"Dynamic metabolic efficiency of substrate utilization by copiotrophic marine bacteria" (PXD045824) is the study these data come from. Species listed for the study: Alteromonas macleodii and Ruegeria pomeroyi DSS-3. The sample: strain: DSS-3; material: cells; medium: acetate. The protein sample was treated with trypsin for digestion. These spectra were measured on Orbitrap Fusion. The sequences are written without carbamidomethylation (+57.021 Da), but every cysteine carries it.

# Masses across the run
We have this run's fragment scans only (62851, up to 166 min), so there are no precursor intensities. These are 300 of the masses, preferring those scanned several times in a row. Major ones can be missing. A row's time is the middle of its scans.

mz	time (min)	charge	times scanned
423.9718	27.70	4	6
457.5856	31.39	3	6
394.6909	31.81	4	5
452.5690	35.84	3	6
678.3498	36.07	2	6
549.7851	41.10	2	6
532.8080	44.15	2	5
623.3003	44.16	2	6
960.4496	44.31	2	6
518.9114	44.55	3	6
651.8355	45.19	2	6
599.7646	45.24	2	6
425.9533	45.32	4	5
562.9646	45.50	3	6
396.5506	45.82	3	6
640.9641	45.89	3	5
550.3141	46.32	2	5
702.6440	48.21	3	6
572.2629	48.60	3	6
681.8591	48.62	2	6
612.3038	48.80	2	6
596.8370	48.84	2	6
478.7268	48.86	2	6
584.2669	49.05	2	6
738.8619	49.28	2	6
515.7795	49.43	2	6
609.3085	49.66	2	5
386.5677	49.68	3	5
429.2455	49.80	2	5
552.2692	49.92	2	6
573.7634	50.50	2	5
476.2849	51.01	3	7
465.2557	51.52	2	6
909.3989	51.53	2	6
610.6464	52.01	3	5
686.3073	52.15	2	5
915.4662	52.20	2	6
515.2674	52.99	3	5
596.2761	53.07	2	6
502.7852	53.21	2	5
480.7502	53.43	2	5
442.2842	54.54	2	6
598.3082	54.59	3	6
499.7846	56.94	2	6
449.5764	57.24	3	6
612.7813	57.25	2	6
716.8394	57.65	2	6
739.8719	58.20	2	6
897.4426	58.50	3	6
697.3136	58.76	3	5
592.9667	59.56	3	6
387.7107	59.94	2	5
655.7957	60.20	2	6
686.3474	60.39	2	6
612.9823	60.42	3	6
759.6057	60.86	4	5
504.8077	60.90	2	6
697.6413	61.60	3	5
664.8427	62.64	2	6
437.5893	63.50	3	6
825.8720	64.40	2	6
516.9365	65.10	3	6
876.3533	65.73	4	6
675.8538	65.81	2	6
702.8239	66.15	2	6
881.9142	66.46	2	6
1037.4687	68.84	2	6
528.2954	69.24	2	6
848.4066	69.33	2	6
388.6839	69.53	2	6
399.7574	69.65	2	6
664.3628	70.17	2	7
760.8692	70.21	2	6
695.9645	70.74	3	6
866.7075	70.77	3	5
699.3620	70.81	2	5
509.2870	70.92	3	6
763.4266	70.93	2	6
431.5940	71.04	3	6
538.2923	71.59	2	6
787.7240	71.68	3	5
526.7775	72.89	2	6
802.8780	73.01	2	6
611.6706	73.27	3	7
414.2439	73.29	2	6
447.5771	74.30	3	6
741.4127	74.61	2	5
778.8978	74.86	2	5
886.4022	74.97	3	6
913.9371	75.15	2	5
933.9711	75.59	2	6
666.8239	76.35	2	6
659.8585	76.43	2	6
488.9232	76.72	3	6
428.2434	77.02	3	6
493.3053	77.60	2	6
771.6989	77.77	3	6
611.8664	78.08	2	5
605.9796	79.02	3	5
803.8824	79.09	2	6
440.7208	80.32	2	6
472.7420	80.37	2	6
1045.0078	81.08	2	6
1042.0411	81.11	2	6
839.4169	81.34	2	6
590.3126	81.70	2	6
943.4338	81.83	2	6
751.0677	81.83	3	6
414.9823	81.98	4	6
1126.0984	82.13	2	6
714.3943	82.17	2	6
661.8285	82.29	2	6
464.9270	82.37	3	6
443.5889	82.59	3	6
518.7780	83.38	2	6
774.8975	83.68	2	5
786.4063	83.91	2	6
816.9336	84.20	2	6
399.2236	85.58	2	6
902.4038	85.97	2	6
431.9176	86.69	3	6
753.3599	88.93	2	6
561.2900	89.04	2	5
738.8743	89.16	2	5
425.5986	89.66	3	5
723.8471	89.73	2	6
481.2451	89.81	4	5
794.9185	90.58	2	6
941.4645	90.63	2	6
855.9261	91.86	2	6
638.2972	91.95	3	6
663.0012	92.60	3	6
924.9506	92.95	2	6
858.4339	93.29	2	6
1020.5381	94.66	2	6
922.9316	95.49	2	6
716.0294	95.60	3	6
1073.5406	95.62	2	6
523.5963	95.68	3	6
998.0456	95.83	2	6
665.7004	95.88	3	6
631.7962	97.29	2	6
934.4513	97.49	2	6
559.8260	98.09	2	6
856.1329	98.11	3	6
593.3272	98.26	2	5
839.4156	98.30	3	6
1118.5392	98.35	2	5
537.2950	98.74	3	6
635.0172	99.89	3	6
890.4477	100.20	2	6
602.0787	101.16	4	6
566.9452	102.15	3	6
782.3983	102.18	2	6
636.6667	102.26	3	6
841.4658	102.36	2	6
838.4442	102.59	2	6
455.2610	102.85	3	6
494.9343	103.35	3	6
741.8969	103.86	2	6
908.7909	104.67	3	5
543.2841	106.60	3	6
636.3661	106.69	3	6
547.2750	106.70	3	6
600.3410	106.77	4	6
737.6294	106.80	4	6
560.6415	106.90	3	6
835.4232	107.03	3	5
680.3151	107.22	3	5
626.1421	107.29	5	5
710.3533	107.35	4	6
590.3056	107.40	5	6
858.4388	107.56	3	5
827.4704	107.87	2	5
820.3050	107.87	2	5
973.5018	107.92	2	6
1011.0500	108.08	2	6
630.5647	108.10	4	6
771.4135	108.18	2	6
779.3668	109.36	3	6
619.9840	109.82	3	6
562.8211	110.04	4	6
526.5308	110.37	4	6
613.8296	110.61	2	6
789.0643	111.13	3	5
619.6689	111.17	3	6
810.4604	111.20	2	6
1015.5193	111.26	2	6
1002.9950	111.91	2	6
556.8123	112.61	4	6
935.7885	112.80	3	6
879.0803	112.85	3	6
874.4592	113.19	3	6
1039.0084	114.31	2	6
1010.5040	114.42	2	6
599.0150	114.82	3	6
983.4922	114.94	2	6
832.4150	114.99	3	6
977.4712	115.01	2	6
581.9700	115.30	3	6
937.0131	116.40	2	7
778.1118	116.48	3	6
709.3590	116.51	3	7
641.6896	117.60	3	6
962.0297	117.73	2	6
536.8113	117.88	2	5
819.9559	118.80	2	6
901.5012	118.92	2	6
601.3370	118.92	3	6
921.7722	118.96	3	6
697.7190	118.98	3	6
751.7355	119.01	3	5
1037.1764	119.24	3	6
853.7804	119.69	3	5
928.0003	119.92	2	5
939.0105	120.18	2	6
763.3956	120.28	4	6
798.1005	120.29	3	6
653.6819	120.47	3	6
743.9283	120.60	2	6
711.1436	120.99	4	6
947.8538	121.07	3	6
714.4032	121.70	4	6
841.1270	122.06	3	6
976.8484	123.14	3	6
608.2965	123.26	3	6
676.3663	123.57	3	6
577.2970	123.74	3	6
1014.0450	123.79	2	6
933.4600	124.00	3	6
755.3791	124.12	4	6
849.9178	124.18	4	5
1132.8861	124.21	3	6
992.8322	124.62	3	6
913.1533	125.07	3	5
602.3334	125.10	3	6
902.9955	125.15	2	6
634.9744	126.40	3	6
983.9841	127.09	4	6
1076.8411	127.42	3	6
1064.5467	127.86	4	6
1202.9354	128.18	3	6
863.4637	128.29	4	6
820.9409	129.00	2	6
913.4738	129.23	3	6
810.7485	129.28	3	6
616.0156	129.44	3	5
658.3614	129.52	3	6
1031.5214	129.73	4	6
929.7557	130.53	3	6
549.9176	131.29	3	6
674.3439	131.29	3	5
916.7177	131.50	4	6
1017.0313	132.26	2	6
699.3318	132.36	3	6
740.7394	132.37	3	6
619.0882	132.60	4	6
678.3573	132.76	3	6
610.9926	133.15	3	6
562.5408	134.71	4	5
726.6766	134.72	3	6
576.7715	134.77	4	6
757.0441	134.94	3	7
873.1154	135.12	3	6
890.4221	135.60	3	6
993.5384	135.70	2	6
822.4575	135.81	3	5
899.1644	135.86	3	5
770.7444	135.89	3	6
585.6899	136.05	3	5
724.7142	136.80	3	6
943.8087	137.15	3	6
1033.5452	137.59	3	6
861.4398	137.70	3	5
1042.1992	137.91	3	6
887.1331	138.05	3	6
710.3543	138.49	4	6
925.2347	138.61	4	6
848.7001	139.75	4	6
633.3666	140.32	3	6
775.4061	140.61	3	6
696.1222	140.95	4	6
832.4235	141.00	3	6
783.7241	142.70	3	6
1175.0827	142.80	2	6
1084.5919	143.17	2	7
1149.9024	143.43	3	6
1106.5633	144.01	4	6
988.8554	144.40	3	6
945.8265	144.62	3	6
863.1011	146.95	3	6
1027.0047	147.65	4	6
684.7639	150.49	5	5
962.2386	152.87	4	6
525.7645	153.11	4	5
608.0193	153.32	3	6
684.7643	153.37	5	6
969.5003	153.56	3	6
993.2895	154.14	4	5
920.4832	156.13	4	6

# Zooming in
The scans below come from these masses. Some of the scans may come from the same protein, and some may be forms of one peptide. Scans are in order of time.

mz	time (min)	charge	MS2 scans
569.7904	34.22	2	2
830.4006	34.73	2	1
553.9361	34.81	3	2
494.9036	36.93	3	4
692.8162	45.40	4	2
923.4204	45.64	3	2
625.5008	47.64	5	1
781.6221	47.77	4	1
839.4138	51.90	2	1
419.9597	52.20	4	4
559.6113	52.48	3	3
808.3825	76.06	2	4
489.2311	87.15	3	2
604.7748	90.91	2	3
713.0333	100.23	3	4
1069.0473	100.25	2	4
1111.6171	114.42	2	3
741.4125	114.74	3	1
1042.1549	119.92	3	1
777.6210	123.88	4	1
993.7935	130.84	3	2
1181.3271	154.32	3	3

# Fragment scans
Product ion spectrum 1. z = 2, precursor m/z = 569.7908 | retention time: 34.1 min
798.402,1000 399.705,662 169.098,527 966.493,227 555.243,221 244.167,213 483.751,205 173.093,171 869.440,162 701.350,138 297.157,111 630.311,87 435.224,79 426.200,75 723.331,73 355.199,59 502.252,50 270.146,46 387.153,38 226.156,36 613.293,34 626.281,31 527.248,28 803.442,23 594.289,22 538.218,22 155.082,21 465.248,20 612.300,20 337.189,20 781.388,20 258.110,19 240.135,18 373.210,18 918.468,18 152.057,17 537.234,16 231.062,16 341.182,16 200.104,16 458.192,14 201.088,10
Possible sequences:
1. TAPAPAQEEPK (99%)
Source protein: Invasion associated family protein (SPO1933, Q5LS37)
Ion assignments:
- b2-H2O, 155.082
- internal AP, 169.098
- b2, 173.093
- internal AQ, 200.104
- y2-H2O, 226.156
- internal APA, 240.135
- y2, 244.167
- internal QE, 258.110
- b3, 270.146
- internal PAQ, 297.157
- internal APAP, 337.189
- b4, 341.182
- y3-H2O, 355.199
- y3, 373.210
- internal QEE, 387.153
- y7(2+), 399.705
- internal PAQE, 426.200
- y8(2+), 435.224
- internal AQEE, 458.192
- internal PAPAQ, 465.248
- y9(2+), 483.751
- y4, 502.252
- internal PAQEE, 555.243
- internal PAPAQE, 594.289
- y5-H2O, 612.300
- y5, 630.311
- y6, 701.350
- y7, 798.402
- y8, 869.440
- y9, 966.493

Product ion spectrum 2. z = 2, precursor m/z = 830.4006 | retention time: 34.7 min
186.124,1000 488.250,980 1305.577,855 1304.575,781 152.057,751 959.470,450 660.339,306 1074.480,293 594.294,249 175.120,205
Possible sequences:
1. GLGKTEDQGNATPSER (90%)
Source protein: Uncharacterized protein (SPO0644, Q5LVQ6)
Ion assignments:
- y1, 175.120
- internal GK, 186.124
- y4, 488.250
- y6, 660.339
- y9, 959.470
- y10, 1074.480
- y12, 1304.575
- y12 isotope, 1305.577

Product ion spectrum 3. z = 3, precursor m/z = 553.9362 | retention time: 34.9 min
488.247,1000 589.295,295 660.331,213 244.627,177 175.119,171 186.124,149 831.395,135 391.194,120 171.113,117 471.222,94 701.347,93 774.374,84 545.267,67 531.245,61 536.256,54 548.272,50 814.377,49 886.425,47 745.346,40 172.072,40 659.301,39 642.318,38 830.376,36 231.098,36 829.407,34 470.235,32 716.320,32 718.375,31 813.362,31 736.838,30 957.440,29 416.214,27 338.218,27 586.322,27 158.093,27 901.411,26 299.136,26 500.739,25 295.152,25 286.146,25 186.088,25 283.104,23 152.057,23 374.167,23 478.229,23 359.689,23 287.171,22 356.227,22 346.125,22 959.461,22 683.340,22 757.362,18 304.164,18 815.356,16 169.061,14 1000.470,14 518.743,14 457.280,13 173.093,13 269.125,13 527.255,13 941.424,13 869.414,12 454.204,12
The same neutral mass as scan 2, in a different charge state and at about the same time. Recurring here: scan 2's y1, y4, y6 and y9.
Possible sequences:
1. GLGKTEDQGNATPSER (99%)
Source protein: Uncharacterized protein (SPO0644, Q5LVQ6)
Ion assignments:
- y1-NH3, 158.093
- b2, 171.113
- internal GN, 172.072
- internal AT, 173.093
- y1, 175.119
- internal QG, 186.088
- internal GK, 186.124
- internal TE, 231.098
- y4(2+), 244.627
- internal GKT, 287.171
- y5(2+), 295.152
- y2, 304.164
- b4-H2O, 338.218
- internal TED, 346.125
- b4, 356.227
- y3-NH3, 374.167
- y3, 391.194
- internal GKTE, 416.214
- b5, 457.280
- y4-H2O, 470.235
- y4-NH3, 471.222
- y13(3+), 478.229
- y4, 488.247
- b10(2+), 500.739
- b11-H2O(2+), 527.255
- b11(2+), 536.256
- b6, 586.322
- y5, 589.295
- y6-H2O, 642.318
- y6, 660.331
- b7-H2O, 683.340
- b7, 701.347
- y14-NH3(2+), 736.838
- y14(2+), 745.346
- y7, 774.374
- y8-NH3, 814.377
- b8, 829.407
- y8, 831.395
- b9, 886.425
- y9, 959.461
- b10, 1000.470

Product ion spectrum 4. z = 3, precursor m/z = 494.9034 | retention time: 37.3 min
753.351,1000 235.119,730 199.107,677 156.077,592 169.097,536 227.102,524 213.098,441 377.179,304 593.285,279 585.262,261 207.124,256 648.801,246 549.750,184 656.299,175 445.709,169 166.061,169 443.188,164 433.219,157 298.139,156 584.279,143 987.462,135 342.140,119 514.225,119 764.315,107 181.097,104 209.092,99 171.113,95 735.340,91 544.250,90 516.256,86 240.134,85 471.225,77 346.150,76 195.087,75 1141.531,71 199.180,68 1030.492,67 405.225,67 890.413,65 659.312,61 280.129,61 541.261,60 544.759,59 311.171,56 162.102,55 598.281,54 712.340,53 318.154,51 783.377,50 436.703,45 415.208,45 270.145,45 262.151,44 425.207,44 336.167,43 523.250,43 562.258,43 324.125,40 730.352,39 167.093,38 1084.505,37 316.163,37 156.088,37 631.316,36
Possible sequences:
1. APEPTPHPAAATEGH (99%)
Source protein: Uncharacterized protein (SPO0644, Q5LVQ6)
Ion assignments:
- y1, 156.077
- b2, 169.097
- internal PT-CO, 171.113
- internal PT-H2O, 181.097
- y2-H2O, 195.087
- internal PT, 199.107
- internal PH-CO, 207.124
- internal PE-H2O, 209.092
- y2, 213.098
- internal PE, 227.102
- internal PH, 235.119
- internal PAA, 240.134
- a3, 270.145
- b3-H2O, 280.129
- b3, 298.139
- internal PAAA, 311.171
- internal TPH-H2O, 318.154
- internal TPH, 336.167
- y3, 342.140
- y8(2+), 377.179
- internal PTPH, 433.219
- y9-H2O(2+), 436.703
- y4, 443.188
- y9(2+), 445.709
- y14(3+), 471.225
- y5, 514.225
- internal PAAATE, 541.261
- y11(2+), 544.759
- y12-H2O(2+), 584.279
- y6, 585.262
- y13-H2O(2+), 648.801
- y7, 656.299
- internal PEPTPH, 659.312
- b7-H2O, 712.340
- b7, 730.352
- y8-H2O, 735.340
- y8, 753.351
- y9, 890.413
- y10, 987.462

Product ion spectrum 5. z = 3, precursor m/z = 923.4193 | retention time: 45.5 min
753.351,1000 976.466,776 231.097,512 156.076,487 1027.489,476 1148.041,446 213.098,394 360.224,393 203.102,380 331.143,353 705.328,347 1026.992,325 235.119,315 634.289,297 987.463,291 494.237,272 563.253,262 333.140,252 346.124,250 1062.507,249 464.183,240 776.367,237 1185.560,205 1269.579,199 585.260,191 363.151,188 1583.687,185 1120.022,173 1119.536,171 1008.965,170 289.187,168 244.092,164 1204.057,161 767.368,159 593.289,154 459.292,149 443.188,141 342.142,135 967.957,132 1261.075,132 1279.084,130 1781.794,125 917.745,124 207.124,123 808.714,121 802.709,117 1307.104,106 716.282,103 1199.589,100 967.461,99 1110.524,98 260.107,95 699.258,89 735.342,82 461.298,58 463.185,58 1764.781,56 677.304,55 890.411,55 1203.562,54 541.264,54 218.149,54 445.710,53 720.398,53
Compared with scan 4, this peptide measures about 1285.55 Da heavier. Recurring here: scan 4's y2, y3, y4, y6, y8, y9, y9(2+) and y10. Moved by the same mass: scan 4's b3 to 1583.687 (b15 here).
Possible sequences:
1. TEDQGNATPSERAPEPTPHPAAATEGH (99%)
Source protein: Uncharacterized protein (SPO0644, Q5LVQ6)
Ion assignments:
- y1, 156.076
- a2, 203.102
- internal PH-CO, 207.124
- y2, 213.098
- b2, 231.097
- internal PH, 235.119
- internal DQ, 244.092
- y3, 342.142
- b3, 346.124
- y4, 443.188
- y9(2+), 445.710
- y10(2+), 494.237
- internal PAAATE, 541.264
- y6, 585.260
- y12(2+), 593.289
- b7-NH3, 699.258
- b7, 716.282
- y8-H2O, 735.342
- y8, 753.351
- y9, 890.411
- parent-NH3(3+), 917.745
- y19-H2O(2+), 967.461
- y19-NH3(2+), 967.957
- y19(2+), 976.466
- y10, 987.463
- y20(2+), 1026.992
- y20(2+) isotope, 1027.489
- y21(2+), 1062.507
- y22-H2O(2+), 1110.524
- y22(2+), 1119.536
- y23(2+), 1148.041
- y12, 1185.560
- y24-NH3(2+), 1203.562
- y25-NH3(2+), 1261.075
- y25(2+), 1269.579
- b26(2+), 1307.104
- b15, 1583.687
- b17-NH3, 1764.781
- b17, 1781.794

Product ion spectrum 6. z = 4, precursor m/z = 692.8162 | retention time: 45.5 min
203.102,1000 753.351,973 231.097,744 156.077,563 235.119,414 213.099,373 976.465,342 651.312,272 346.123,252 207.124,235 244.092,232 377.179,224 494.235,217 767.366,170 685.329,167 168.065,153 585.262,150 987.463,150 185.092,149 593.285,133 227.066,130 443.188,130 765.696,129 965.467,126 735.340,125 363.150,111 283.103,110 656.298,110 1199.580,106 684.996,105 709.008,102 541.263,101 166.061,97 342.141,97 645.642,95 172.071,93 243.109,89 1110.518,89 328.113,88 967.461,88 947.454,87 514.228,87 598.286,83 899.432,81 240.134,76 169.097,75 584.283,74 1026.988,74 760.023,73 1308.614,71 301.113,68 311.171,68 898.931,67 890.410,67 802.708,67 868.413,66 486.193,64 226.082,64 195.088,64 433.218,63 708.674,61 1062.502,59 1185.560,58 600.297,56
The same neutral mass as scan 5, in a different charge state and at about the same time. The peaks in common include scan 5's y9, y10, y10(2+), y12, y12(2+), y19(2+), y20(2+) and y21(2+).
Possible sequences:
1. TEDQGNATPSERAPEPTPHPAAATEGH (99%)
Source protein: Uncharacterized protein (SPO0644, Q5LVQ6)
Ion assignments:
- y1, 156.077
- internal AP, 169.097
- internal GN, 172.071
- internal PS, 185.092
- y2-H2O, 195.088
- a2, 203.102
- internal PH-CO, 207.124
- y2, 213.099
- b2, 231.097
- internal PH, 235.119
- internal PAA, 240.134
- internal GNA, 243.109
- internal DQ, 244.092
- internal DQG, 301.113
- internal PAAA, 311.171
- b3-H2O, 328.113
- y3, 342.141
- b3, 346.123
- y8(2+), 377.179
- internal PTPH, 433.218
- y4, 443.188
- y10(2+), 494.235
- y5, 514.228
- internal PAAATE, 541.263
- y12-H2O(2+), 584.283
- y6, 585.262
- y12(2+), 593.285
- y19(3+), 651.312
- y7, 656.298
- y20(3+), 684.996
- y20(3+) isotope, 685.329
- y21(3+), 708.674
- y21(3+) isotope, 709.008
- y8-H2O, 735.340
- y8, 753.351
- y23(3+), 765.696
- y9, 890.410
- y19-H2O(2+), 967.461
- y19(2+), 976.465
- y10, 987.463
- y20(2+), 1026.988
- y21(2+), 1062.502
- y22-H2O(2+), 1110.518
- y12, 1185.560

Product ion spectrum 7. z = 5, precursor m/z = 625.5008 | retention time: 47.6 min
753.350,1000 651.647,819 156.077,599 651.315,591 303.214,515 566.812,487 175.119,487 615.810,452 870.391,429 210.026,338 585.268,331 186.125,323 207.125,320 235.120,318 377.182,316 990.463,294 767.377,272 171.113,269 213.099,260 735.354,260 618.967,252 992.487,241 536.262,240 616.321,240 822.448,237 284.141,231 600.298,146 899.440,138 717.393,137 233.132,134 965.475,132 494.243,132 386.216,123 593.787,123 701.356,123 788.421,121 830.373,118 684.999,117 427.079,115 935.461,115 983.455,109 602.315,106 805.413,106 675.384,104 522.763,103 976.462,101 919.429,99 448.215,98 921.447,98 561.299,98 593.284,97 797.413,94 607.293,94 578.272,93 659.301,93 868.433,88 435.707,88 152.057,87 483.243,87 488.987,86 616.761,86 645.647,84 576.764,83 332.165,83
Against scan 5, the neutral mass is about 355.23 Da heavier. Shared peaks include scan 5's y1, y2, y6, y8, y10(2+), y12(2+) and y19(2+). Shifted by that mass: scan 5's b3 to 701.356 (b7 here).
Possible sequences:
1. GLGKTEDQGNATPSERAPEPTPHPAAATEGH (90%)
Source protein: Uncharacterized protein (SPO0644, Q5LVQ6)
Ion assignments:
- y1, 156.077
- b2, 171.113
- y2, 213.099
- y8(2+), 377.182
- y10(2+), 494.243
- b11(2+), 536.262
- b12-NH3(2+), 578.272
- y6, 585.268
- y12(2+), 593.284
- y12(2+) isotope, 593.787
- y18(3+), 618.967
- y19(3+), 651.315
- y19(3+) isotope, 651.647
- y20(3+), 684.999
- b7, 701.356
- y8-H2O, 735.354
- y8, 753.350
- b9-H2O, 868.433
- y18-NH3(2+), 919.429
- y19(2+), 976.462
- b10-NH3, 983.455

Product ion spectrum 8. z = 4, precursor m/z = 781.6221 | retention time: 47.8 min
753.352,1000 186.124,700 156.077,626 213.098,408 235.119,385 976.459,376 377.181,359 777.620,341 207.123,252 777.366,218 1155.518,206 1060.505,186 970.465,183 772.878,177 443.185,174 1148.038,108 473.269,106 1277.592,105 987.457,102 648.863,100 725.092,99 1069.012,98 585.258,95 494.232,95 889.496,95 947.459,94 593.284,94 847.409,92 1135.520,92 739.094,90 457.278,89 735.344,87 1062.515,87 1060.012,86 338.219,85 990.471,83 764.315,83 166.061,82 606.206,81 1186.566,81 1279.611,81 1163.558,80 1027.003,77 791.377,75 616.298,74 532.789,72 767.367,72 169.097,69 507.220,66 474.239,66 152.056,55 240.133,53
Same neutral mass as scan 7, in a different charge state and at about the same time. Recurring here: that scan's y1, y2, y6, y8, y8(2+), y10(2+), y12(2+) and y19(2+).
Possible sequences:
1. GLGKTEDQGNATPSERAPEPTPHPAAATEGH (90%)
Source protein: Uncharacterized protein (SPO0644, Q5LVQ6)
Ion assignments:
- y1, 156.077
- internal AP, 169.097
- internal GK, 186.124
- internal PH-CO, 207.123
- y2, 213.098
- internal PH, 235.119
- internal PAA, 240.133
- b4-H2O, 338.219
- y8(2+), 377.181
- y4, 443.185
- b5, 457.278
- y10(2+), 494.232
- y6, 585.258
- y12(2+), 593.284
- y8-H2O, 735.344
- y29(4+), 739.094
- y8, 753.352
- y30(4+), 767.367
- parent-NH3(4+), 777.366
- parent-NH3(4+) isotope, 777.620
- y19(2+), 976.459
- y10, 987.457
- y20(2+), 1027.003
- b21-H2O(2+), 1060.012
- b21-NH3(2+), 1060.505
- y21(2+), 1062.515
- b21(2+), 1069.012
- y23(2+), 1148.038
- b12-NH3, 1155.518

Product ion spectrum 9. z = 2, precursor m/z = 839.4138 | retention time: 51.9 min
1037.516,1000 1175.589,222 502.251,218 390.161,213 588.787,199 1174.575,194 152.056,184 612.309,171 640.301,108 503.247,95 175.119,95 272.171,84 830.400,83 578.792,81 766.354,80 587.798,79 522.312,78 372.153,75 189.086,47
Possible sequences:
1. STSNIHPMASEHLPR picked at isotope +1 (99%)
Source protein: Uncharacterized protein (SPO0644, Q5LVQ6)
Ion assignments:
- y1, 175.119
- b2, 189.086
- y2, 272.171
- b4-H2O, 372.153
- b4, 390.161
- b5, 503.247
- y4, 522.312
- y10-H2O(2+), 578.792
- y10(2+), 587.798
- a6, 612.309
- b6, 640.301
- parent-NH3(2+), 830.400
- y9, 1037.516
- y10, 1174.575
- y10 isotope, 1175.589

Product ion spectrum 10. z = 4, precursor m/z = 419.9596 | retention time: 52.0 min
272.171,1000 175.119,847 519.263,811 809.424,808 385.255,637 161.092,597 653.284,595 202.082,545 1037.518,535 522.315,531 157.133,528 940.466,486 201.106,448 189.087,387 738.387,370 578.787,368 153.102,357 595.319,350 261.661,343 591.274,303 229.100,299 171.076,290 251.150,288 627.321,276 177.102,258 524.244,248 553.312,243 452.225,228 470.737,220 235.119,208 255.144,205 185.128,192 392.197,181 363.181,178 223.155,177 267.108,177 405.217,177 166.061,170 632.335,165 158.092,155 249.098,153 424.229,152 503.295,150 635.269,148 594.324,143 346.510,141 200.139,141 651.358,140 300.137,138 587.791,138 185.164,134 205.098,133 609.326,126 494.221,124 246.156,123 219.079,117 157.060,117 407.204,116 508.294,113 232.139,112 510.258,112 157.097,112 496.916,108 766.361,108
Possible sequences:
1. STSNIHPMASEHLPR (99%)
Source protein: Uncharacterized protein (SPO0644, Q5LVQ6)
Ion assignments:
- y1-NH3, 158.092
- a2, 161.092
- b2-H2O, 171.076
- y1, 175.119
- b2, 189.087
- internal PM-CO, 201.106
- internal SN, 202.082
- internal IH-CO, 223.155
- internal PM, 229.100
- internal HP, 235.119
- internal EH-H2O, 249.098
- internal IH, 251.150
- y2-NH3, 255.144
- y4(2+), 261.661
- internal EH, 267.108
- y2, 272.171
- internal PMA, 300.137
- y9(3+), 346.510
- y3, 385.255
- y10(3+), 392.197
- y7(2+), 405.217
- internal SNIH, 452.225
- y8(2+), 470.737
- y13(3+), 496.916
- y9-H2O(2+), 510.258
- y9(2+), 519.263
- y4, 522.315
- y10-H2O(2+), 578.787
- y10(2+), 587.791
- y5, 651.358
- y6, 738.387
- y7, 809.424
- y8, 940.466
- y9, 1037.518

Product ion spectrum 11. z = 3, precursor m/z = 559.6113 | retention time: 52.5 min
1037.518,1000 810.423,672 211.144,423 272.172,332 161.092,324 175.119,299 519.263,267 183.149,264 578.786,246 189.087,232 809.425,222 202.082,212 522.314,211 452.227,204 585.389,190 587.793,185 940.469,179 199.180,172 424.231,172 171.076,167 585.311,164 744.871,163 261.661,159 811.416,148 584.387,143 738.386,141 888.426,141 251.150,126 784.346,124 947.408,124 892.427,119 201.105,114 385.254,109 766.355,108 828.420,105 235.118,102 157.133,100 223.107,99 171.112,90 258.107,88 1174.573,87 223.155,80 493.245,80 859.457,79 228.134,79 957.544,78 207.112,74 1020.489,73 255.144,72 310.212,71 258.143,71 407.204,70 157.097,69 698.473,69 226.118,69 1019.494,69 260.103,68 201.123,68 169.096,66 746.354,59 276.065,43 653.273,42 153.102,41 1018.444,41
Same neutral mass as scan 10, in a different charge state and at about the same time. Shared peaks include scan 10's y4, y4(2+), y6, y7, y8, y9, y9(2+) and y10(2+).
Possible sequences:
1. STSNIHPMASEHLPR (99%)
Source protein: Uncharacterized protein (SPO0644, Q5LVQ6)
Ion assignments:
- a2, 161.092
- b2-H2O, 171.076
- y1, 175.119
- internal LP-CO, 183.149
- b2, 189.087
- internal SN, 202.082
- internal LP, 211.144
- internal IH-CO, 223.155
- internal NI, 228.134
- internal HP, 235.118
- internal IH, 251.150
- y2-NH3, 255.144
- b3-H2O, 258.107
- y4(2+), 261.661
- y2, 272.172
- y3, 385.254
- internal SNIH, 452.227
- y9(2+), 519.263
- y4, 522.314
- y10-H2O(2+), 578.786
- y10(2+), 587.793
- internal PMASEH, 653.273
- y6, 738.386
- y13(2+), 744.871
- y7, 809.425
- y8, 940.469
- y9-NH3, 1020.489
- y9, 1037.518
- y10, 1174.573

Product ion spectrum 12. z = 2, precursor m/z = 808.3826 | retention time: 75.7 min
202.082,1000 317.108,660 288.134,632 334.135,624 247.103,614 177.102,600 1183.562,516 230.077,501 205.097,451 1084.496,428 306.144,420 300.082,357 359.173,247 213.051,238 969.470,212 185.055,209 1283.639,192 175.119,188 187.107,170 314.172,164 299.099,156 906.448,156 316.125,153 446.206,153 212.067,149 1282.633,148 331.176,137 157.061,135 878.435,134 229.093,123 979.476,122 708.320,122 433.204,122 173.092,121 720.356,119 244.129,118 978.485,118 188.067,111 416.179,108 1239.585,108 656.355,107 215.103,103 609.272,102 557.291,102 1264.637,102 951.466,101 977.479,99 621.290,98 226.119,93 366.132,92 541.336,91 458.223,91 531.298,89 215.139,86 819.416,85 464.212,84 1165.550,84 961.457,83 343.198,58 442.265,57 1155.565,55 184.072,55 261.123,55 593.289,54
Possible sequences:
1. GFTASYDKVDVVSNN (99%)
Source protein: Invasion associated family protein (SPO1933, Q5LS37)
Ion assignments:
- internal TA, 173.092
- a2, 177.102
- internal SN-H2O, 184.072
- internal VS, 187.107
- internal SN, 202.082
- b2, 205.097
- internal VD, 215.103
- y2-H2O, 229.093
- y2-NH3, 230.077
- internal DK, 244.129
- y2, 247.103
- b3-H2O, 288.134
- b3, 306.144
- internal VDV, 314.172
- y3-H2O, 316.125
- y3-NH3, 317.108
- y3, 334.135
- internal DKV, 343.198
- b4-H2O, 359.173
- internal SYD, 366.132
- y4-NH3, 416.179
- y4, 433.204
- internal KVDV, 442.265
- b5-H2O, 446.206
- internal DKVD, 458.223
- b5, 464.212
- b6-H2O, 609.272
- b9, 969.470
- b10, 1084.496
- a11, 1155.565
- b11-H2O, 1165.550
- b11, 1183.562
- y11, 1239.585
- b12, 1282.633
- b12 isotope, 1283.639

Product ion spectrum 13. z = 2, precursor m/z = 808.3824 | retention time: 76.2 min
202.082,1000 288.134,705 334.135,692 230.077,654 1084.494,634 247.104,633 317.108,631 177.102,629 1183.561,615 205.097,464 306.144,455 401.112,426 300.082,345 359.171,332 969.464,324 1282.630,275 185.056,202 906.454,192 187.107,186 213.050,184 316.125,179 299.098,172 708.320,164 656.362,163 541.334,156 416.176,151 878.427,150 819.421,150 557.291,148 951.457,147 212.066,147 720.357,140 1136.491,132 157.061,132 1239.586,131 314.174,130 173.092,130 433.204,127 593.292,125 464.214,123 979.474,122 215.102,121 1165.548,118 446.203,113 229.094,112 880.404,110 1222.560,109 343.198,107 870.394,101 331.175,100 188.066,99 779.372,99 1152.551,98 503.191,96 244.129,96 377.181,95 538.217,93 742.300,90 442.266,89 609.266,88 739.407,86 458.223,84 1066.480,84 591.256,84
The same precursor as scan 12. Shared peaks include scan 12's b9, b10, b11, b12, y2, y3, y4 and y11.
Possible sequences:
1. GFTASYDKVDVVSNN (99%)
Source protein: Invasion associated family protein (SPO1933, Q5LS37)
Ion assignments:
- internal TA, 173.092
- a2, 177.102
- internal VS, 187.107
- internal SN, 202.082
- b2, 205.097
- internal VD, 215.102
- y2-H2O, 229.094
- y2-NH3, 230.077
- internal DK, 244.129
- y2, 247.104
- b3-H2O, 288.134
- b3, 306.144
- y3-H2O, 316.125
- y3-NH3, 317.108
- y3, 334.135
- internal DKV, 343.198
- b4-H2O, 359.171
- b4, 377.181
- y4-NH3, 416.176
- y4, 433.204
- internal KVDV, 442.266
- b5-H2O, 446.203
- internal DKVD, 458.223
- b5, 464.214
- b6-H2O, 609.266
- b7, 742.300
- b8, 870.394
- b9-H2O, 951.457
- b9, 969.464
- b10-H2O, 1066.480
- b10, 1084.494
- y10, 1152.551
- b11-H2O, 1165.548
- b11, 1183.561
- y11-NH3, 1222.560
- y11, 1239.586
- b12, 1282.630

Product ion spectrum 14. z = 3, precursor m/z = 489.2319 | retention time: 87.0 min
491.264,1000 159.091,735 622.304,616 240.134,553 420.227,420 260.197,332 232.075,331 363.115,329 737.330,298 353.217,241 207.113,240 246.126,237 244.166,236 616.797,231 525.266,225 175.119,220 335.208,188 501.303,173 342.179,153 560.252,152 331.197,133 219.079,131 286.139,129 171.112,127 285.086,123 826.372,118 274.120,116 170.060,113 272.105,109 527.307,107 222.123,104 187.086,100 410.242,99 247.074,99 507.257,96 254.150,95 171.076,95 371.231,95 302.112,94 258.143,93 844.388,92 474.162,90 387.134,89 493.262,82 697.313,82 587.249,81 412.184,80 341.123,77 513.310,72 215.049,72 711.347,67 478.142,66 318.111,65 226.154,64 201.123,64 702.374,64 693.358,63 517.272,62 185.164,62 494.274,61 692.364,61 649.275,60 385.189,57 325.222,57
Possible sequences:
1. EKIGDWDMACIK (99%)
Source protein: Invasion associated family protein (SPO1933, Q5LS37)
Ion assignments:
- immonium W, 159.091
- internal IG, 171.112
- internal DM-CO, 219.079
- internal AC, 232.075
- b2-H2O, 240.134
- internal CI-CO, 246.126
- internal DM, 247.074
- b2, 258.143
- y2, 260.197
- internal CI, 274.120
- internal IGD, 286.139
- internal DW, 302.112
- internal DMA, 318.111
- b3-H2O, 353.217
- internal MAC, 363.115
- b3, 371.231
- b4-H2O, 410.242
- y3, 420.227
- internal GDWD, 474.162
- internal DMAC, 478.142
- y4, 491.264
- b5-H2O, 525.266
- y5, 622.304
- b6-H2O, 711.347
- y6, 737.330
- b7-H2O, 826.372
- b7, 844.388

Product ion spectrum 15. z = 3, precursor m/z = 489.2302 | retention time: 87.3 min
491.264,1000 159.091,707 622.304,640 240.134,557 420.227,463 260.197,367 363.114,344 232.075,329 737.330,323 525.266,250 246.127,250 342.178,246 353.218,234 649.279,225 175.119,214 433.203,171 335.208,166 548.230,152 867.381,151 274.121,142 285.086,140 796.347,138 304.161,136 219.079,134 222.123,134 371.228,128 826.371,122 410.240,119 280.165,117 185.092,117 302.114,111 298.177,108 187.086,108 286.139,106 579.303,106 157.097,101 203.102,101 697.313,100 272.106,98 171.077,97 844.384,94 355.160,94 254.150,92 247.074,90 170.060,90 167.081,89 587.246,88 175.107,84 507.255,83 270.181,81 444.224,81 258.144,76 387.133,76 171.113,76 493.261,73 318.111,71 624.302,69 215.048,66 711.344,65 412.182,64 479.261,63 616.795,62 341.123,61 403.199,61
Same precursor as scan 14 and at about the same time. Recurring here: scan 14's b2, b3, b7, y2, y3, y4, y5 and y6.
Possible sequences:
1. EKIGDWDMACIK (99%)
Source protein: Invasion associated family protein (SPO1933, Q5LS37)
Ion assignments:
- immonium W, 159.091
- internal IG, 171.113
- internal DM-CO, 219.079
- internal AC, 232.075
- b2-H2O, 240.134
- internal CI-CO, 246.127
- internal DM, 247.074
- b2, 258.144
- y2, 260.197
- internal CI, 274.121
- internal IGD, 286.139
- internal DW, 302.114
- internal DMA, 318.111
- b3-H2O, 353.218
- internal MAC, 363.114
- b3, 371.228
- y3-NH3, 403.199
- b4-H2O, 410.240
- y3, 420.227
- y4, 491.264
- b5-H2O, 525.266
- y9(2+), 548.230
- y5, 622.304
- b6-H2O, 711.344
- y6, 737.330
- b7-H2O, 826.371
- b7, 844.384

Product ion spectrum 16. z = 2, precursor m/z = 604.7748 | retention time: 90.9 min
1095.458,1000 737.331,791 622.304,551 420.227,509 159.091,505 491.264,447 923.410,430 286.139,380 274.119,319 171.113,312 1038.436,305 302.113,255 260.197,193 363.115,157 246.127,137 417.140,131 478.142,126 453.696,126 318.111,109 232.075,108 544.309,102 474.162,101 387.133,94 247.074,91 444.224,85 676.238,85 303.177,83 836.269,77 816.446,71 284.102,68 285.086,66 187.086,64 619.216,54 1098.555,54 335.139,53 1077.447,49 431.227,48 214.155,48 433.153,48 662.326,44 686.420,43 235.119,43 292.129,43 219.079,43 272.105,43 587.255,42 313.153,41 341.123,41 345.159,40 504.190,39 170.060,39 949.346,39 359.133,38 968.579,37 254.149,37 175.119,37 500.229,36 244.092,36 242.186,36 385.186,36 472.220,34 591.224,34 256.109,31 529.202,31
Compared with scan 15, the neutral mass is about 257.13 Da lighter. The peaks in common include that scan's y2, y3, y4, y5 and y6.
Possible sequences:
1. IGDWDMACIK (99%)
Source protein: Invasion associated family protein (SPO1933, Q5LS37)
Ion assignments:
- immonium W, 159.091
- b2, 171.113
- internal DM-CO, 219.079
- internal AC, 232.075
- y2-H2O, 242.186
- internal DM, 247.074
- y2, 260.197
- internal DW-CO, 274.119
- b3, 286.139
- internal DW, 302.113
- internal DMA, 318.111
- internal ACI, 345.159
- internal GDW, 359.133
- internal MAC, 363.115
- internal DWD, 417.140
- y3, 420.227
- internal WDM, 433.153
- a4, 444.224
- y7-NH3(2+), 453.696
- b4, 472.220
- internal GDWD, 474.162
- internal DMAC, 478.142
- y4, 491.264
- internal WDMA, 504.190
- y5, 622.304
- y6, 737.331
- y7, 923.410
- b8, 949.346
- y8, 1038.436
- y9-H2O, 1077.447
- y9, 1095.458

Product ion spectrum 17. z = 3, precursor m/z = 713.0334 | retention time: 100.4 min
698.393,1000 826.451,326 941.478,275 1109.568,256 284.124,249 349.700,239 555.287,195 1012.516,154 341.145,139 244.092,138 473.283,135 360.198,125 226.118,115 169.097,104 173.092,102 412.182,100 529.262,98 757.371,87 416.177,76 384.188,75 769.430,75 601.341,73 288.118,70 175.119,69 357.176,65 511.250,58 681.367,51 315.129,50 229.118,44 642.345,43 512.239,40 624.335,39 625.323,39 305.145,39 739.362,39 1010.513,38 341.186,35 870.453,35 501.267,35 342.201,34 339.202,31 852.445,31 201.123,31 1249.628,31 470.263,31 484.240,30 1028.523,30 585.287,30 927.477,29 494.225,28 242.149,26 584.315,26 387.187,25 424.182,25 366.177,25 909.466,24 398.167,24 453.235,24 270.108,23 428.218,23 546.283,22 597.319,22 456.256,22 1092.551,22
Possible sequences:
1. TADQLLDLGTPADGAPQLGQR (99%)
Source protein: Invasion associated family protein (SPO1933, Q5LS37)
Ion assignments:
- internal PA, 169.097
- b2, 173.092
- y1, 175.119
- internal LD-CO, 201.123
- internal PQ, 226.118
- internal LD, 229.118
- internal QL, 242.149
- internal DQ, 244.092
- b3-H2O, 270.108
- internal PAD, 284.124
- b3, 288.118
- internal ADQ, 315.129
- internal PQL, 339.202
- internal PADG, 341.145
- y6-NH3(2+), 341.186
- internal LLD, 342.201
- y6(2+), 349.700
- internal DQL, 357.176
- y3, 360.198
- internal DLGT, 387.187
- b4-H2O, 398.167
- internal PADGA, 412.182
- b4, 416.177
- y4-NH3, 456.256
- internal DQLL, 470.263
- y4, 473.283
- a5, 501.267
- b5-H2O, 511.250
- b5-NH3, 512.239
- b5, 529.262
- y11-H2O(2+), 546.283
- y11(2+), 555.287
- y5-NH3, 584.315
- y5, 601.341
- b6-H2O, 624.335
- b6-NH3, 625.323
- b6, 642.345
- y6-NH3, 681.367
- y6, 698.393
- b7-H2O, 739.362
- b7, 757.371
- y7, 769.430
- y8, 826.451
- b8-H2O, 852.445
- b8, 870.453
- b9-H2O, 909.466
- b9, 927.477
- y9, 941.478
- b10-H2O, 1010.513
- y10, 1012.516
- b10, 1028.523
- y11-NH3, 1092.551
- y11, 1109.568
- y13-H2O, 1249.628

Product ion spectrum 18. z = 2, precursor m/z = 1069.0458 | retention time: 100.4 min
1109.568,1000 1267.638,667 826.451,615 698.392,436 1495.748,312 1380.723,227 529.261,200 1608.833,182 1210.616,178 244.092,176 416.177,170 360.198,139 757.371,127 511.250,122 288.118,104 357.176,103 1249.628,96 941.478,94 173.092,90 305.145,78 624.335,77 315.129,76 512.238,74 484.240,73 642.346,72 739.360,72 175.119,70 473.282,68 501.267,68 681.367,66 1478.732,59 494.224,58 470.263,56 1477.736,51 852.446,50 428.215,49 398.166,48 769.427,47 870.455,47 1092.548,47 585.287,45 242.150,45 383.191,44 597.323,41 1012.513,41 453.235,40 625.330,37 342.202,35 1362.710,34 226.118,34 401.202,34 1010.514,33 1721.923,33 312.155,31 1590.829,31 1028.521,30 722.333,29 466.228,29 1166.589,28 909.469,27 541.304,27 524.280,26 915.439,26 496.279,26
The same neutral mass as scan 17, at another charge and at about the same time. The peaks in common include scan 17's y3, y4, y6, y7, y8, y9, y10 and y11.
Possible sequences:
1. TADQLLDLGTPADGAPQLGQR (99%)
Source protein: Invasion associated family protein (SPO1933, Q5LS37)
Ion assignments:
- b2, 173.092
- y1, 175.119
- internal PQ, 226.118
- internal QL, 242.150
- internal DQ, 244.092
- b3, 288.118
- internal ADQ, 315.129
- internal LLD, 342.202
- internal DQL, 357.176
- y3, 360.198
- b4-H2O, 398.166
- b4, 416.177
- internal ADQL, 428.215
- internal DQLL, 470.263
- y4, 473.282
- a5, 501.267
- b5-H2O, 511.250
- b5-NH3, 512.238
- internal PQLGQ, 524.280
- b5, 529.261
- b6-H2O, 624.335
- b6, 642.346
- y6-NH3, 681.367
- y6, 698.392
- b7-H2O, 739.360
- b7, 757.371
- y7, 769.427
- y8, 826.451
- b8-H2O, 852.446
- b8, 870.455
- b9-H2O, 909.469
- y9, 941.478
- b10-H2O, 1010.514
- y10, 1012.513
- b10, 1028.521
- y11-NH3, 1092.548
- y11, 1109.568
- y12, 1210.616
- y13-H2O, 1249.628
- y13, 1267.638
- y14-H2O, 1362.710
- y14, 1380.723
- y15-H2O, 1477.736
- y15-NH3, 1478.732
- y15, 1495.748
- y16-H2O, 1590.829
- y16, 1608.833
- y17, 1721.923

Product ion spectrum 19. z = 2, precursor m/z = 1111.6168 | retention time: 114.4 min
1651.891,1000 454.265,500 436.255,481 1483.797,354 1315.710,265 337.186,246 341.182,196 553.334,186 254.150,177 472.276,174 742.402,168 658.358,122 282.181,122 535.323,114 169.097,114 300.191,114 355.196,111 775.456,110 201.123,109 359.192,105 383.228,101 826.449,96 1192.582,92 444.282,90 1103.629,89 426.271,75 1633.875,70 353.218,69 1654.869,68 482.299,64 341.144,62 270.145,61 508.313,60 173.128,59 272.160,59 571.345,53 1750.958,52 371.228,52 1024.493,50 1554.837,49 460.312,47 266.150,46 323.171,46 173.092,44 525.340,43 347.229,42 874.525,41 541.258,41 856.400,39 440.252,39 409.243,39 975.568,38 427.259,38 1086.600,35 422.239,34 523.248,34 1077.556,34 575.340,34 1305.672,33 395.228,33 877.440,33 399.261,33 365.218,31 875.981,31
Possible sequences:
1. ATVSLVPAPAPDQTVSLDLSLK (99%)
Source protein: Invasion associated family protein (SPO1933, Q5LS37)
Ion assignments:
- internal PA, 169.097
- b2, 173.092
- internal TV-CO, 173.128
- internal TV, 201.123
- b3-H2O, 254.150
- internal PAP, 266.150
- b3, 272.160
- internal VSL-H2O, 282.181
- internal VSL, 300.191
- internal PAPA, 337.186
- internal PDQ, 341.144
- b4-H2O, 341.182
- y3, 347.229
- b4, 359.192
- internal VPAP, 365.218
- internal VSLV, 399.261
- a5, 444.282
- b5-H2O, 454.265
- y4, 460.312
- b5, 472.276
- internal PDQTV, 541.258
- b6-H2O, 553.334
- b6, 571.345
- y5, 575.340
- y12(2+), 658.358
- y14(2+), 742.402
- y7, 775.456
- y16(2+), 826.449
- y8, 874.525
- y17(2+), 875.981
- y9, 975.568
- y10-NH3, 1086.600
- y10, 1103.629
- y12, 1315.710
- y14, 1483.797
- y15, 1554.837
- y16-H2O, 1633.875
- y16, 1651.891
- y17, 1750.958

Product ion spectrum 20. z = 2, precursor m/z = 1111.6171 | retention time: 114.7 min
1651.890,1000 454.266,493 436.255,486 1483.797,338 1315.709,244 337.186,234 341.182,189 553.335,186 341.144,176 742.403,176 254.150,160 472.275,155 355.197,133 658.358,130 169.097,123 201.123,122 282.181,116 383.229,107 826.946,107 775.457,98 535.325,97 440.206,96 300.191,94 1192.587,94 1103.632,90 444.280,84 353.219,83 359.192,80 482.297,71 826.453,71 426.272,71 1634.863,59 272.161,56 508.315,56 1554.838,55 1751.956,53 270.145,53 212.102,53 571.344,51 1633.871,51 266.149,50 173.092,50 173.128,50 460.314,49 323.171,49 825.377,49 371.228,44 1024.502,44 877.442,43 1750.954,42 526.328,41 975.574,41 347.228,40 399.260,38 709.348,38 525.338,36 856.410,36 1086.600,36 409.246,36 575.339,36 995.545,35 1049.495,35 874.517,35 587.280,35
The same precursor as scan 19 and at about the same time. Shared peaks include scan 19's y12, y12(2+), y14, y14(2+), y15, y16, y16(2+) and y17.
Possible sequences:
1. ATVSLVPAPAPDQTVSLDLSLK (99%)
Source protein: Invasion associated family protein (SPO1933, Q5LS37)
Ion assignments:
- internal PA, 169.097
- b2, 173.092
- internal TV-CO, 173.128
- internal TV, 201.123
- b3-H2O, 254.150
- internal PAP, 266.149
- b3, 272.161
- internal VSL-H2O, 282.181
- internal VSL, 300.191
- internal PAPA, 337.186
- internal PDQ, 341.144
- b4-H2O, 341.182
- y3, 347.228
- b4, 359.192
- internal VSLV, 399.260
- a5, 444.280
- b5-H2O, 454.266
- y4, 460.314
- b5, 472.275
- b6-H2O, 553.335
- b6, 571.344
- y5, 575.339
- y12(2+), 658.358
- y14(2+), 742.403
- y7, 775.457
- y16(2+), 826.453
- y8, 874.517
- y9, 975.574
- y10-NH3, 1086.600
- y10, 1103.632
- y12, 1315.709
- y14, 1483.797
- y15, 1554.838
- y16-H2O, 1633.871
- y16-NH3, 1634.863
- y16, 1651.890
- y17, 1750.954
- y17 isotope, 1751.956

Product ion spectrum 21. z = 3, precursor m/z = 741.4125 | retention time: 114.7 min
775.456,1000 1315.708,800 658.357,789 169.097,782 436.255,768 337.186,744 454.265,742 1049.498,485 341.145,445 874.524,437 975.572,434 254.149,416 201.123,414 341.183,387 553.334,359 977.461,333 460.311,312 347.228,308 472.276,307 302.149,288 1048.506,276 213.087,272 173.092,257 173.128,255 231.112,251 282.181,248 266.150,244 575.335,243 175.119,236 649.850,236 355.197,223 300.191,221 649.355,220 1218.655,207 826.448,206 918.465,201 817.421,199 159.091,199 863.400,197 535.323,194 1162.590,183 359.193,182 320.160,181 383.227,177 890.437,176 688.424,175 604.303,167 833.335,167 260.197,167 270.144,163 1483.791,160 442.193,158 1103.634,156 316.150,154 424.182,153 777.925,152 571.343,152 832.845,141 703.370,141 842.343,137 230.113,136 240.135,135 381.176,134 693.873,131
Same neutral mass as scan 19, at another charge and at about the same time. Recurring here: that scan's y7, y8, y9, y10, y12, y12(2+), y14 and y16(2+).
Possible sequences:
1. ATVSLVPAPAPDQTVSLDLSLK (99%)
Source protein: Invasion associated family protein (SPO1933, Q5LS37)
Ion assignments:
- internal PA, 169.097
- b2, 173.092
- internal TV-CO, 173.128
- internal TV, 201.123
- internal PD, 213.087
- internal QT, 230.113
- internal APA, 240.135
- b3-H2O, 254.149
- y2, 260.197
- internal PAP, 266.150
- internal VSL-H2O, 282.181
- internal VSL, 300.191
- internal SLD, 316.150
- internal PAPA, 337.186
- internal PDQ, 341.145
- b4-H2O, 341.183
- y3, 347.228
- b4, 359.193
- internal PAPD, 381.176
- internal PDQT, 442.193
- b5-H2O, 454.265
- y4, 460.311
- b5, 472.276
- b6-H2O, 553.334
- b6, 571.343
- y5, 575.335
- y12-H2O(2+), 649.355
- y12-NH3(2+), 649.850
- y12(2+), 658.357
- y6, 688.424
- y13(2+), 693.873
- y7, 775.456
- y15(2+), 777.925
- y16(2+), 826.448
- y8, 874.524
- y9, 975.572
- y10, 1103.634
- y11, 1218.655
- y12, 1315.708
- y14, 1483.791

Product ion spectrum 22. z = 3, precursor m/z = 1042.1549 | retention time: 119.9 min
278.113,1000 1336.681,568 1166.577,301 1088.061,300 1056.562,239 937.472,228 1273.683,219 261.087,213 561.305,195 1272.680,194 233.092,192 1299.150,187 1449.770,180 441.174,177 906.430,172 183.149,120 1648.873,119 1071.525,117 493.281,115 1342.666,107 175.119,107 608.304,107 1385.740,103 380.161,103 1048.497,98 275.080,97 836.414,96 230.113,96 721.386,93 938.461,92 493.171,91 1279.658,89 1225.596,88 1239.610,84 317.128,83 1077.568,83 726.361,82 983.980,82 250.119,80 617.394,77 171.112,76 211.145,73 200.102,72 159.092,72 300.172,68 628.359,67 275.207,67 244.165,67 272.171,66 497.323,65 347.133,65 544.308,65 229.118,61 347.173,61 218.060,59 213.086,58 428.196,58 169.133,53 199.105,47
Possible sequences:
1. YNYSFCN[Deamidated]PIGCVAQIGLTQTDIDAM[Oxidation]KK (75%)
2. YNYSFCNPIGCVAQIGLTQTDIDAM[Oxidation]KK picked at isotope +1 (20%)
The extra dalton could be deamidation or an isotope peak.
Source protein: Invasion associated family protein (SPO1933, Q5LS37)
Ion assignments (best match):
- internal IG, 171.112
- internal PI-CO, 183.149
- internal AQ, 200.102
- internal PI, 211.145
- internal N[Deamidated]P, 213.086
- internal GC, 218.060
- internal DI, 229.118
- internal TQ, 230.113
- a2, 250.119
- b2-NH3, 261.087
- y2, 275.207
- b2, 278.113
- internal GCV, 317.128
- internal AM[Oxidation]K, 347.173
- internal PIGC, 428.196
- b3, 441.174
- y4, 493.281
- y5-CH4SO, 544.308
- y5, 608.304
- y6, 721.386
- y7, 836.414
- y8, 937.472
- y9-NH3, 1048.497
- y20(2+), 1088.061
- y10, 1166.577
- y22(2+), 1225.596
- y12-CH4SO, 1272.680
- y12-CH4SO isotope, 1273.683
- y11, 1279.658
- y23(2+), 1299.150
- y12, 1336.681
- y24(2+), 1342.666
- y13, 1449.770
- y15, 1648.873

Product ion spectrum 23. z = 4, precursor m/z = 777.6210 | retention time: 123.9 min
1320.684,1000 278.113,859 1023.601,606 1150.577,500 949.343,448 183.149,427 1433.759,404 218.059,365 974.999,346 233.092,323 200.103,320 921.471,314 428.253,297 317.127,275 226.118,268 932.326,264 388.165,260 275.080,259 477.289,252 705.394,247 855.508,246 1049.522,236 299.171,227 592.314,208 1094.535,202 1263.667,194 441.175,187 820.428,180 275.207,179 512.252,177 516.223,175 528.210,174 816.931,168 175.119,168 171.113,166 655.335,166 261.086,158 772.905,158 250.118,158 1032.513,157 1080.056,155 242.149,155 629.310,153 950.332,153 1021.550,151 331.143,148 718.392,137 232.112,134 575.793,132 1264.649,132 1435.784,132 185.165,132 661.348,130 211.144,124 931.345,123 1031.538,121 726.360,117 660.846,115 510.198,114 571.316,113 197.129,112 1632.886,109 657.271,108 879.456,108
Possible sequences:
1. YNYSFCNPIGCVAQIGLTQTDIDAMKK (99%)
Source protein: Invasion associated family protein (SPO1933, Q5LS37)
Ion assignments:
- internal IG, 171.113
- internal PI-CO, 183.149
- internal AQ, 200.103
- internal PI, 211.144
- internal GC, 218.059
- internal QI, 242.149
- a2, 250.118
- b2-NH3, 261.086
- internal CN, 275.080
- y2, 275.207
- b2, 278.113
- internal VAQ, 299.171
- internal GCV, 317.127
- internal IGC, 331.143
- internal GCVA, 388.165
- b3, 441.175
- y4, 477.289
- b4-H2O, 510.198
- b4, 528.210
- y10(2+), 575.793
- y5, 592.314
- b5-H2O, 657.271
- y12(2+), 660.846
- y12(2+) isotope, 661.348
- y6, 705.394
- y14-NH3(2+), 772.905
- y15(2+), 816.931
- y7, 820.428
- y8, 921.471
- b7-H2O, 931.345
- b7-NH3, 932.326
- b7, 949.343
- y18(2+), 974.999
- y19(2+), 1031.538
- y9-NH3, 1032.513
- y9, 1049.522
- y20(2+), 1080.056
- y10, 1150.577
- y11, 1263.667
- y12, 1320.684
- y13, 1433.759
- y15, 1632.886
Likely co-fragmented peptide: AFWHLPEAAAVLPAPGASALIAR/3 at m/z 777.10, with y1 175.119, b5 655.335, y9 855.508, y11 1023.601, b10 1094.535

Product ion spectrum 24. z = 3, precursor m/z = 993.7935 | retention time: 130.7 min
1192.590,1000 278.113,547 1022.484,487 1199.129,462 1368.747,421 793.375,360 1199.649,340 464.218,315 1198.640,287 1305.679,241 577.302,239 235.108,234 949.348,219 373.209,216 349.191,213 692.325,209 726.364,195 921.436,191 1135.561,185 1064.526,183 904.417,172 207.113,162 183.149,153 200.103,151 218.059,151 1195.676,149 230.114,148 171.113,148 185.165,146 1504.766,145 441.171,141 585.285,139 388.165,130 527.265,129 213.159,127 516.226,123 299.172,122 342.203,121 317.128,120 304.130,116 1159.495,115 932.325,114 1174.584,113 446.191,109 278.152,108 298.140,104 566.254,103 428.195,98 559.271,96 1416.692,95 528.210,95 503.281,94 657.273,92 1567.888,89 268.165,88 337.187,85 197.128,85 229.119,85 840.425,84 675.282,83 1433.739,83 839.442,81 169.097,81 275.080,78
Compared with scan 23, this peptide measures about 128.10 Da lighter. Shared peaks include that scan's b2, b3, b4 and b7. Shifted by that mass: scan 23's y4 to 349.191 (y3 here), y5 to 464.218 (y4 here), y6 to 577.302 (y5 here), y7 to 692.325 (y6 here), y8 to 793.375 (y7 here).
Possible sequences:
1. YNYSFCNPIGCVAQIGLTQTDIDAMK (99%)
Source protein: Invasion associated family protein (SPO1933, Q5LS37)
Ion assignments:
- internal IG, 171.113
- internal AQ, 200.103
- internal SF-CO, 207.113
- internal GC, 218.059
- internal DI, 229.119
- internal TQ, 230.114
- internal SF, 235.108
- internal PIG, 268.165
- internal CN, 275.080
- b2, 278.113
- y2, 278.152
- internal VAQ, 299.172
- internal GCV, 317.128
- y3, 349.191
- internal GCVA, 388.165
- internal PIGC, 428.195
- b3, 441.171
- internal TQTD, 446.191
- y4, 464.218
- internal PIGCV, 527.265
- b4, 528.210
- y5, 577.302
- b5-H2O, 657.273
- b5, 675.282
- y6, 692.325
- y7, 793.375
- y8-NH3, 904.417
- y8, 921.436
- b7-NH3, 932.325
- b7, 949.348
- y9, 1022.484
- y20-NH3(2+), 1064.526
- y10, 1135.561
- b9, 1159.495
- y11-H2O, 1174.584
- y11, 1192.590
- y12, 1305.679
- y13-NH3, 1416.692
- y13, 1433.739
- y14, 1504.766

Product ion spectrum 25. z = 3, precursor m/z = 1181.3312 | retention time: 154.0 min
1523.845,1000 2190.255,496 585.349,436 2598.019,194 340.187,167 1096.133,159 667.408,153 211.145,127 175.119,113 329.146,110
Possible sequences:
1. LEDGGVAVAGATVIVPLETLLPAQLTISIDGAPGKR (60%)
2. something else (40%)
Source protein: Invasion associated family protein (SPO1933, Q5LS37), if the peptide is right
Ion assignments:
- y1, 175.119
- internal PL, 211.145
- internal DGGV, 329.146
- internal PLE, 340.187
- y6, 585.349
- y15, 1523.845
- y21, 2190.255

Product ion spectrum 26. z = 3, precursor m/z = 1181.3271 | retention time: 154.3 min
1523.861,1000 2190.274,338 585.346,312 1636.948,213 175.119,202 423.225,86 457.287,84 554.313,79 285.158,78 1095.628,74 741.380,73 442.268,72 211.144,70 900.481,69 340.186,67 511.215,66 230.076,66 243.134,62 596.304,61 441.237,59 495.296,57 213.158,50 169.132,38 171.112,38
Possible sequences:
1. LEDGGVAVAGATVIVPLETLLPAQLTISIDGAPGKR (90%)
Source protein: Invasion associated family protein (SPO1933, Q5LS37)
Ion assignments:
- internal VA, 171.112
- y1, 175.119
- internal PL, 211.144
- internal VI, 213.158
- internal DGG, 230.076
- b2, 243.134
- internal GGVA, 285.158
- internal PLE, 340.186
- internal PLET, 441.237
- y4, 457.287
- y6, 585.346
- b8, 741.380
- y9, 900.481
- y21(2+), 1095.628
- y15, 1523.861
- y16, 1636.948
- y21, 2190.274

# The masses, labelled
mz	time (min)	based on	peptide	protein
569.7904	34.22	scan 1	TAPAPAQEEPK	Invasion associated family protein (Q5LS37)
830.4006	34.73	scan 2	GLGKTEDQGNATPSER	Uncharacterized protein (Q5LVQ6)
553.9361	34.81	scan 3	GLGKTEDQGNATPSER	Uncharacterized protein (Q5LVQ6)
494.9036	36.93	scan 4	APEPTPHPAAATEGH	Uncharacterized protein (Q5LVQ6)
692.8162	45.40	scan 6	TEDQGNATPSERAPEPTPHPAAATEGH	Uncharacterized protein (Q5LVQ6)
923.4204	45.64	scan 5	TEDQGNATPSERAPEPTPHPAAATEGH	Uncharacterized protein (Q5LVQ6)
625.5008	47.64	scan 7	GLGKTEDQGNATPSERAPEPTPHPAAATEGH	Uncharacterized protein (Q5LVQ6)
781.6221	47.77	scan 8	GLGKTEDQGNATPSERAPEPTPHPAAATEGH	Uncharacterized protein (Q5LVQ6)
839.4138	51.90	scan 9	STSNIHPMASEHLPR picked at isotope +1	Uncharacterized protein (Q5LVQ6)
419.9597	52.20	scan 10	STSNIHPMASEHLPR	Uncharacterized protein (Q5LVQ6)
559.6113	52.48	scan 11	STSNIHPMASEHLPR	Uncharacterized protein (Q5LVQ6)
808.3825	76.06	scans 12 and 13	GFTASYDKVDVVSNN	Invasion associated family protein (Q5LS37)
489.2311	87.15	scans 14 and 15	EKIGDWDMACIK	Invasion associated family protein (Q5LS37)
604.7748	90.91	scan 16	IGDWDMACIK	Invasion associated family protein (Q5LS37)
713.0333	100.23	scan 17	TADQLLDLGTPADGAPQLGQR	Invasion associated family protein (Q5LS37)
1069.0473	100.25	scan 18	TADQLLDLGTPADGAPQLGQR	Invasion associated family protein (Q5LS37)
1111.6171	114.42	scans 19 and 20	ATVSLVPAPAPDQTVSLDLSLK	Invasion associated family protein (Q5LS37)
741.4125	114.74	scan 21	ATVSLVPAPAPDQTVSLDLSLK	Invasion associated family protein (Q5LS37)
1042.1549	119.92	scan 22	YNYSFCN[Deamidated]PIGCVAQIGLTQTDIDAM[Oxidation]KK (uncertain)	Invasion associated family protein (Q5LS37)
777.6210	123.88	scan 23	YNYSFCNPIGCVAQIGLTQTDIDAMKK	Invasion associated family protein (Q5LS37)
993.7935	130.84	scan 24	YNYSFCNPIGCVAQIGLTQTDIDAMK	Invasion associated family protein (Q5LS37)
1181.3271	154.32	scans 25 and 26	LEDGGVAVAGATVIVPLETLLPAQLTISIDGAPGKR	Invasion associated family protein (Q5LS37)

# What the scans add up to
- Scans 1, 12, 13, 14, 15, 16, 17, 18, 19, 20, 21, 22, 23, 24 and 26: 9 peptides of Invasion associated family protein (SPO1933, Q5LS37). These scans cover residues 46-77, 81-92, 122-184 and 188-224 of its 224 residues. Scan 25 may belong here too.
- Scans 2, 3, 4, 5, 6, 7, 8, 9, 10 and 11: 5 peptides of Uncharacterized protein (SPO0644, Q5LVQ6). These scans cover residues 2-16 and 111-141 of its 141 residues.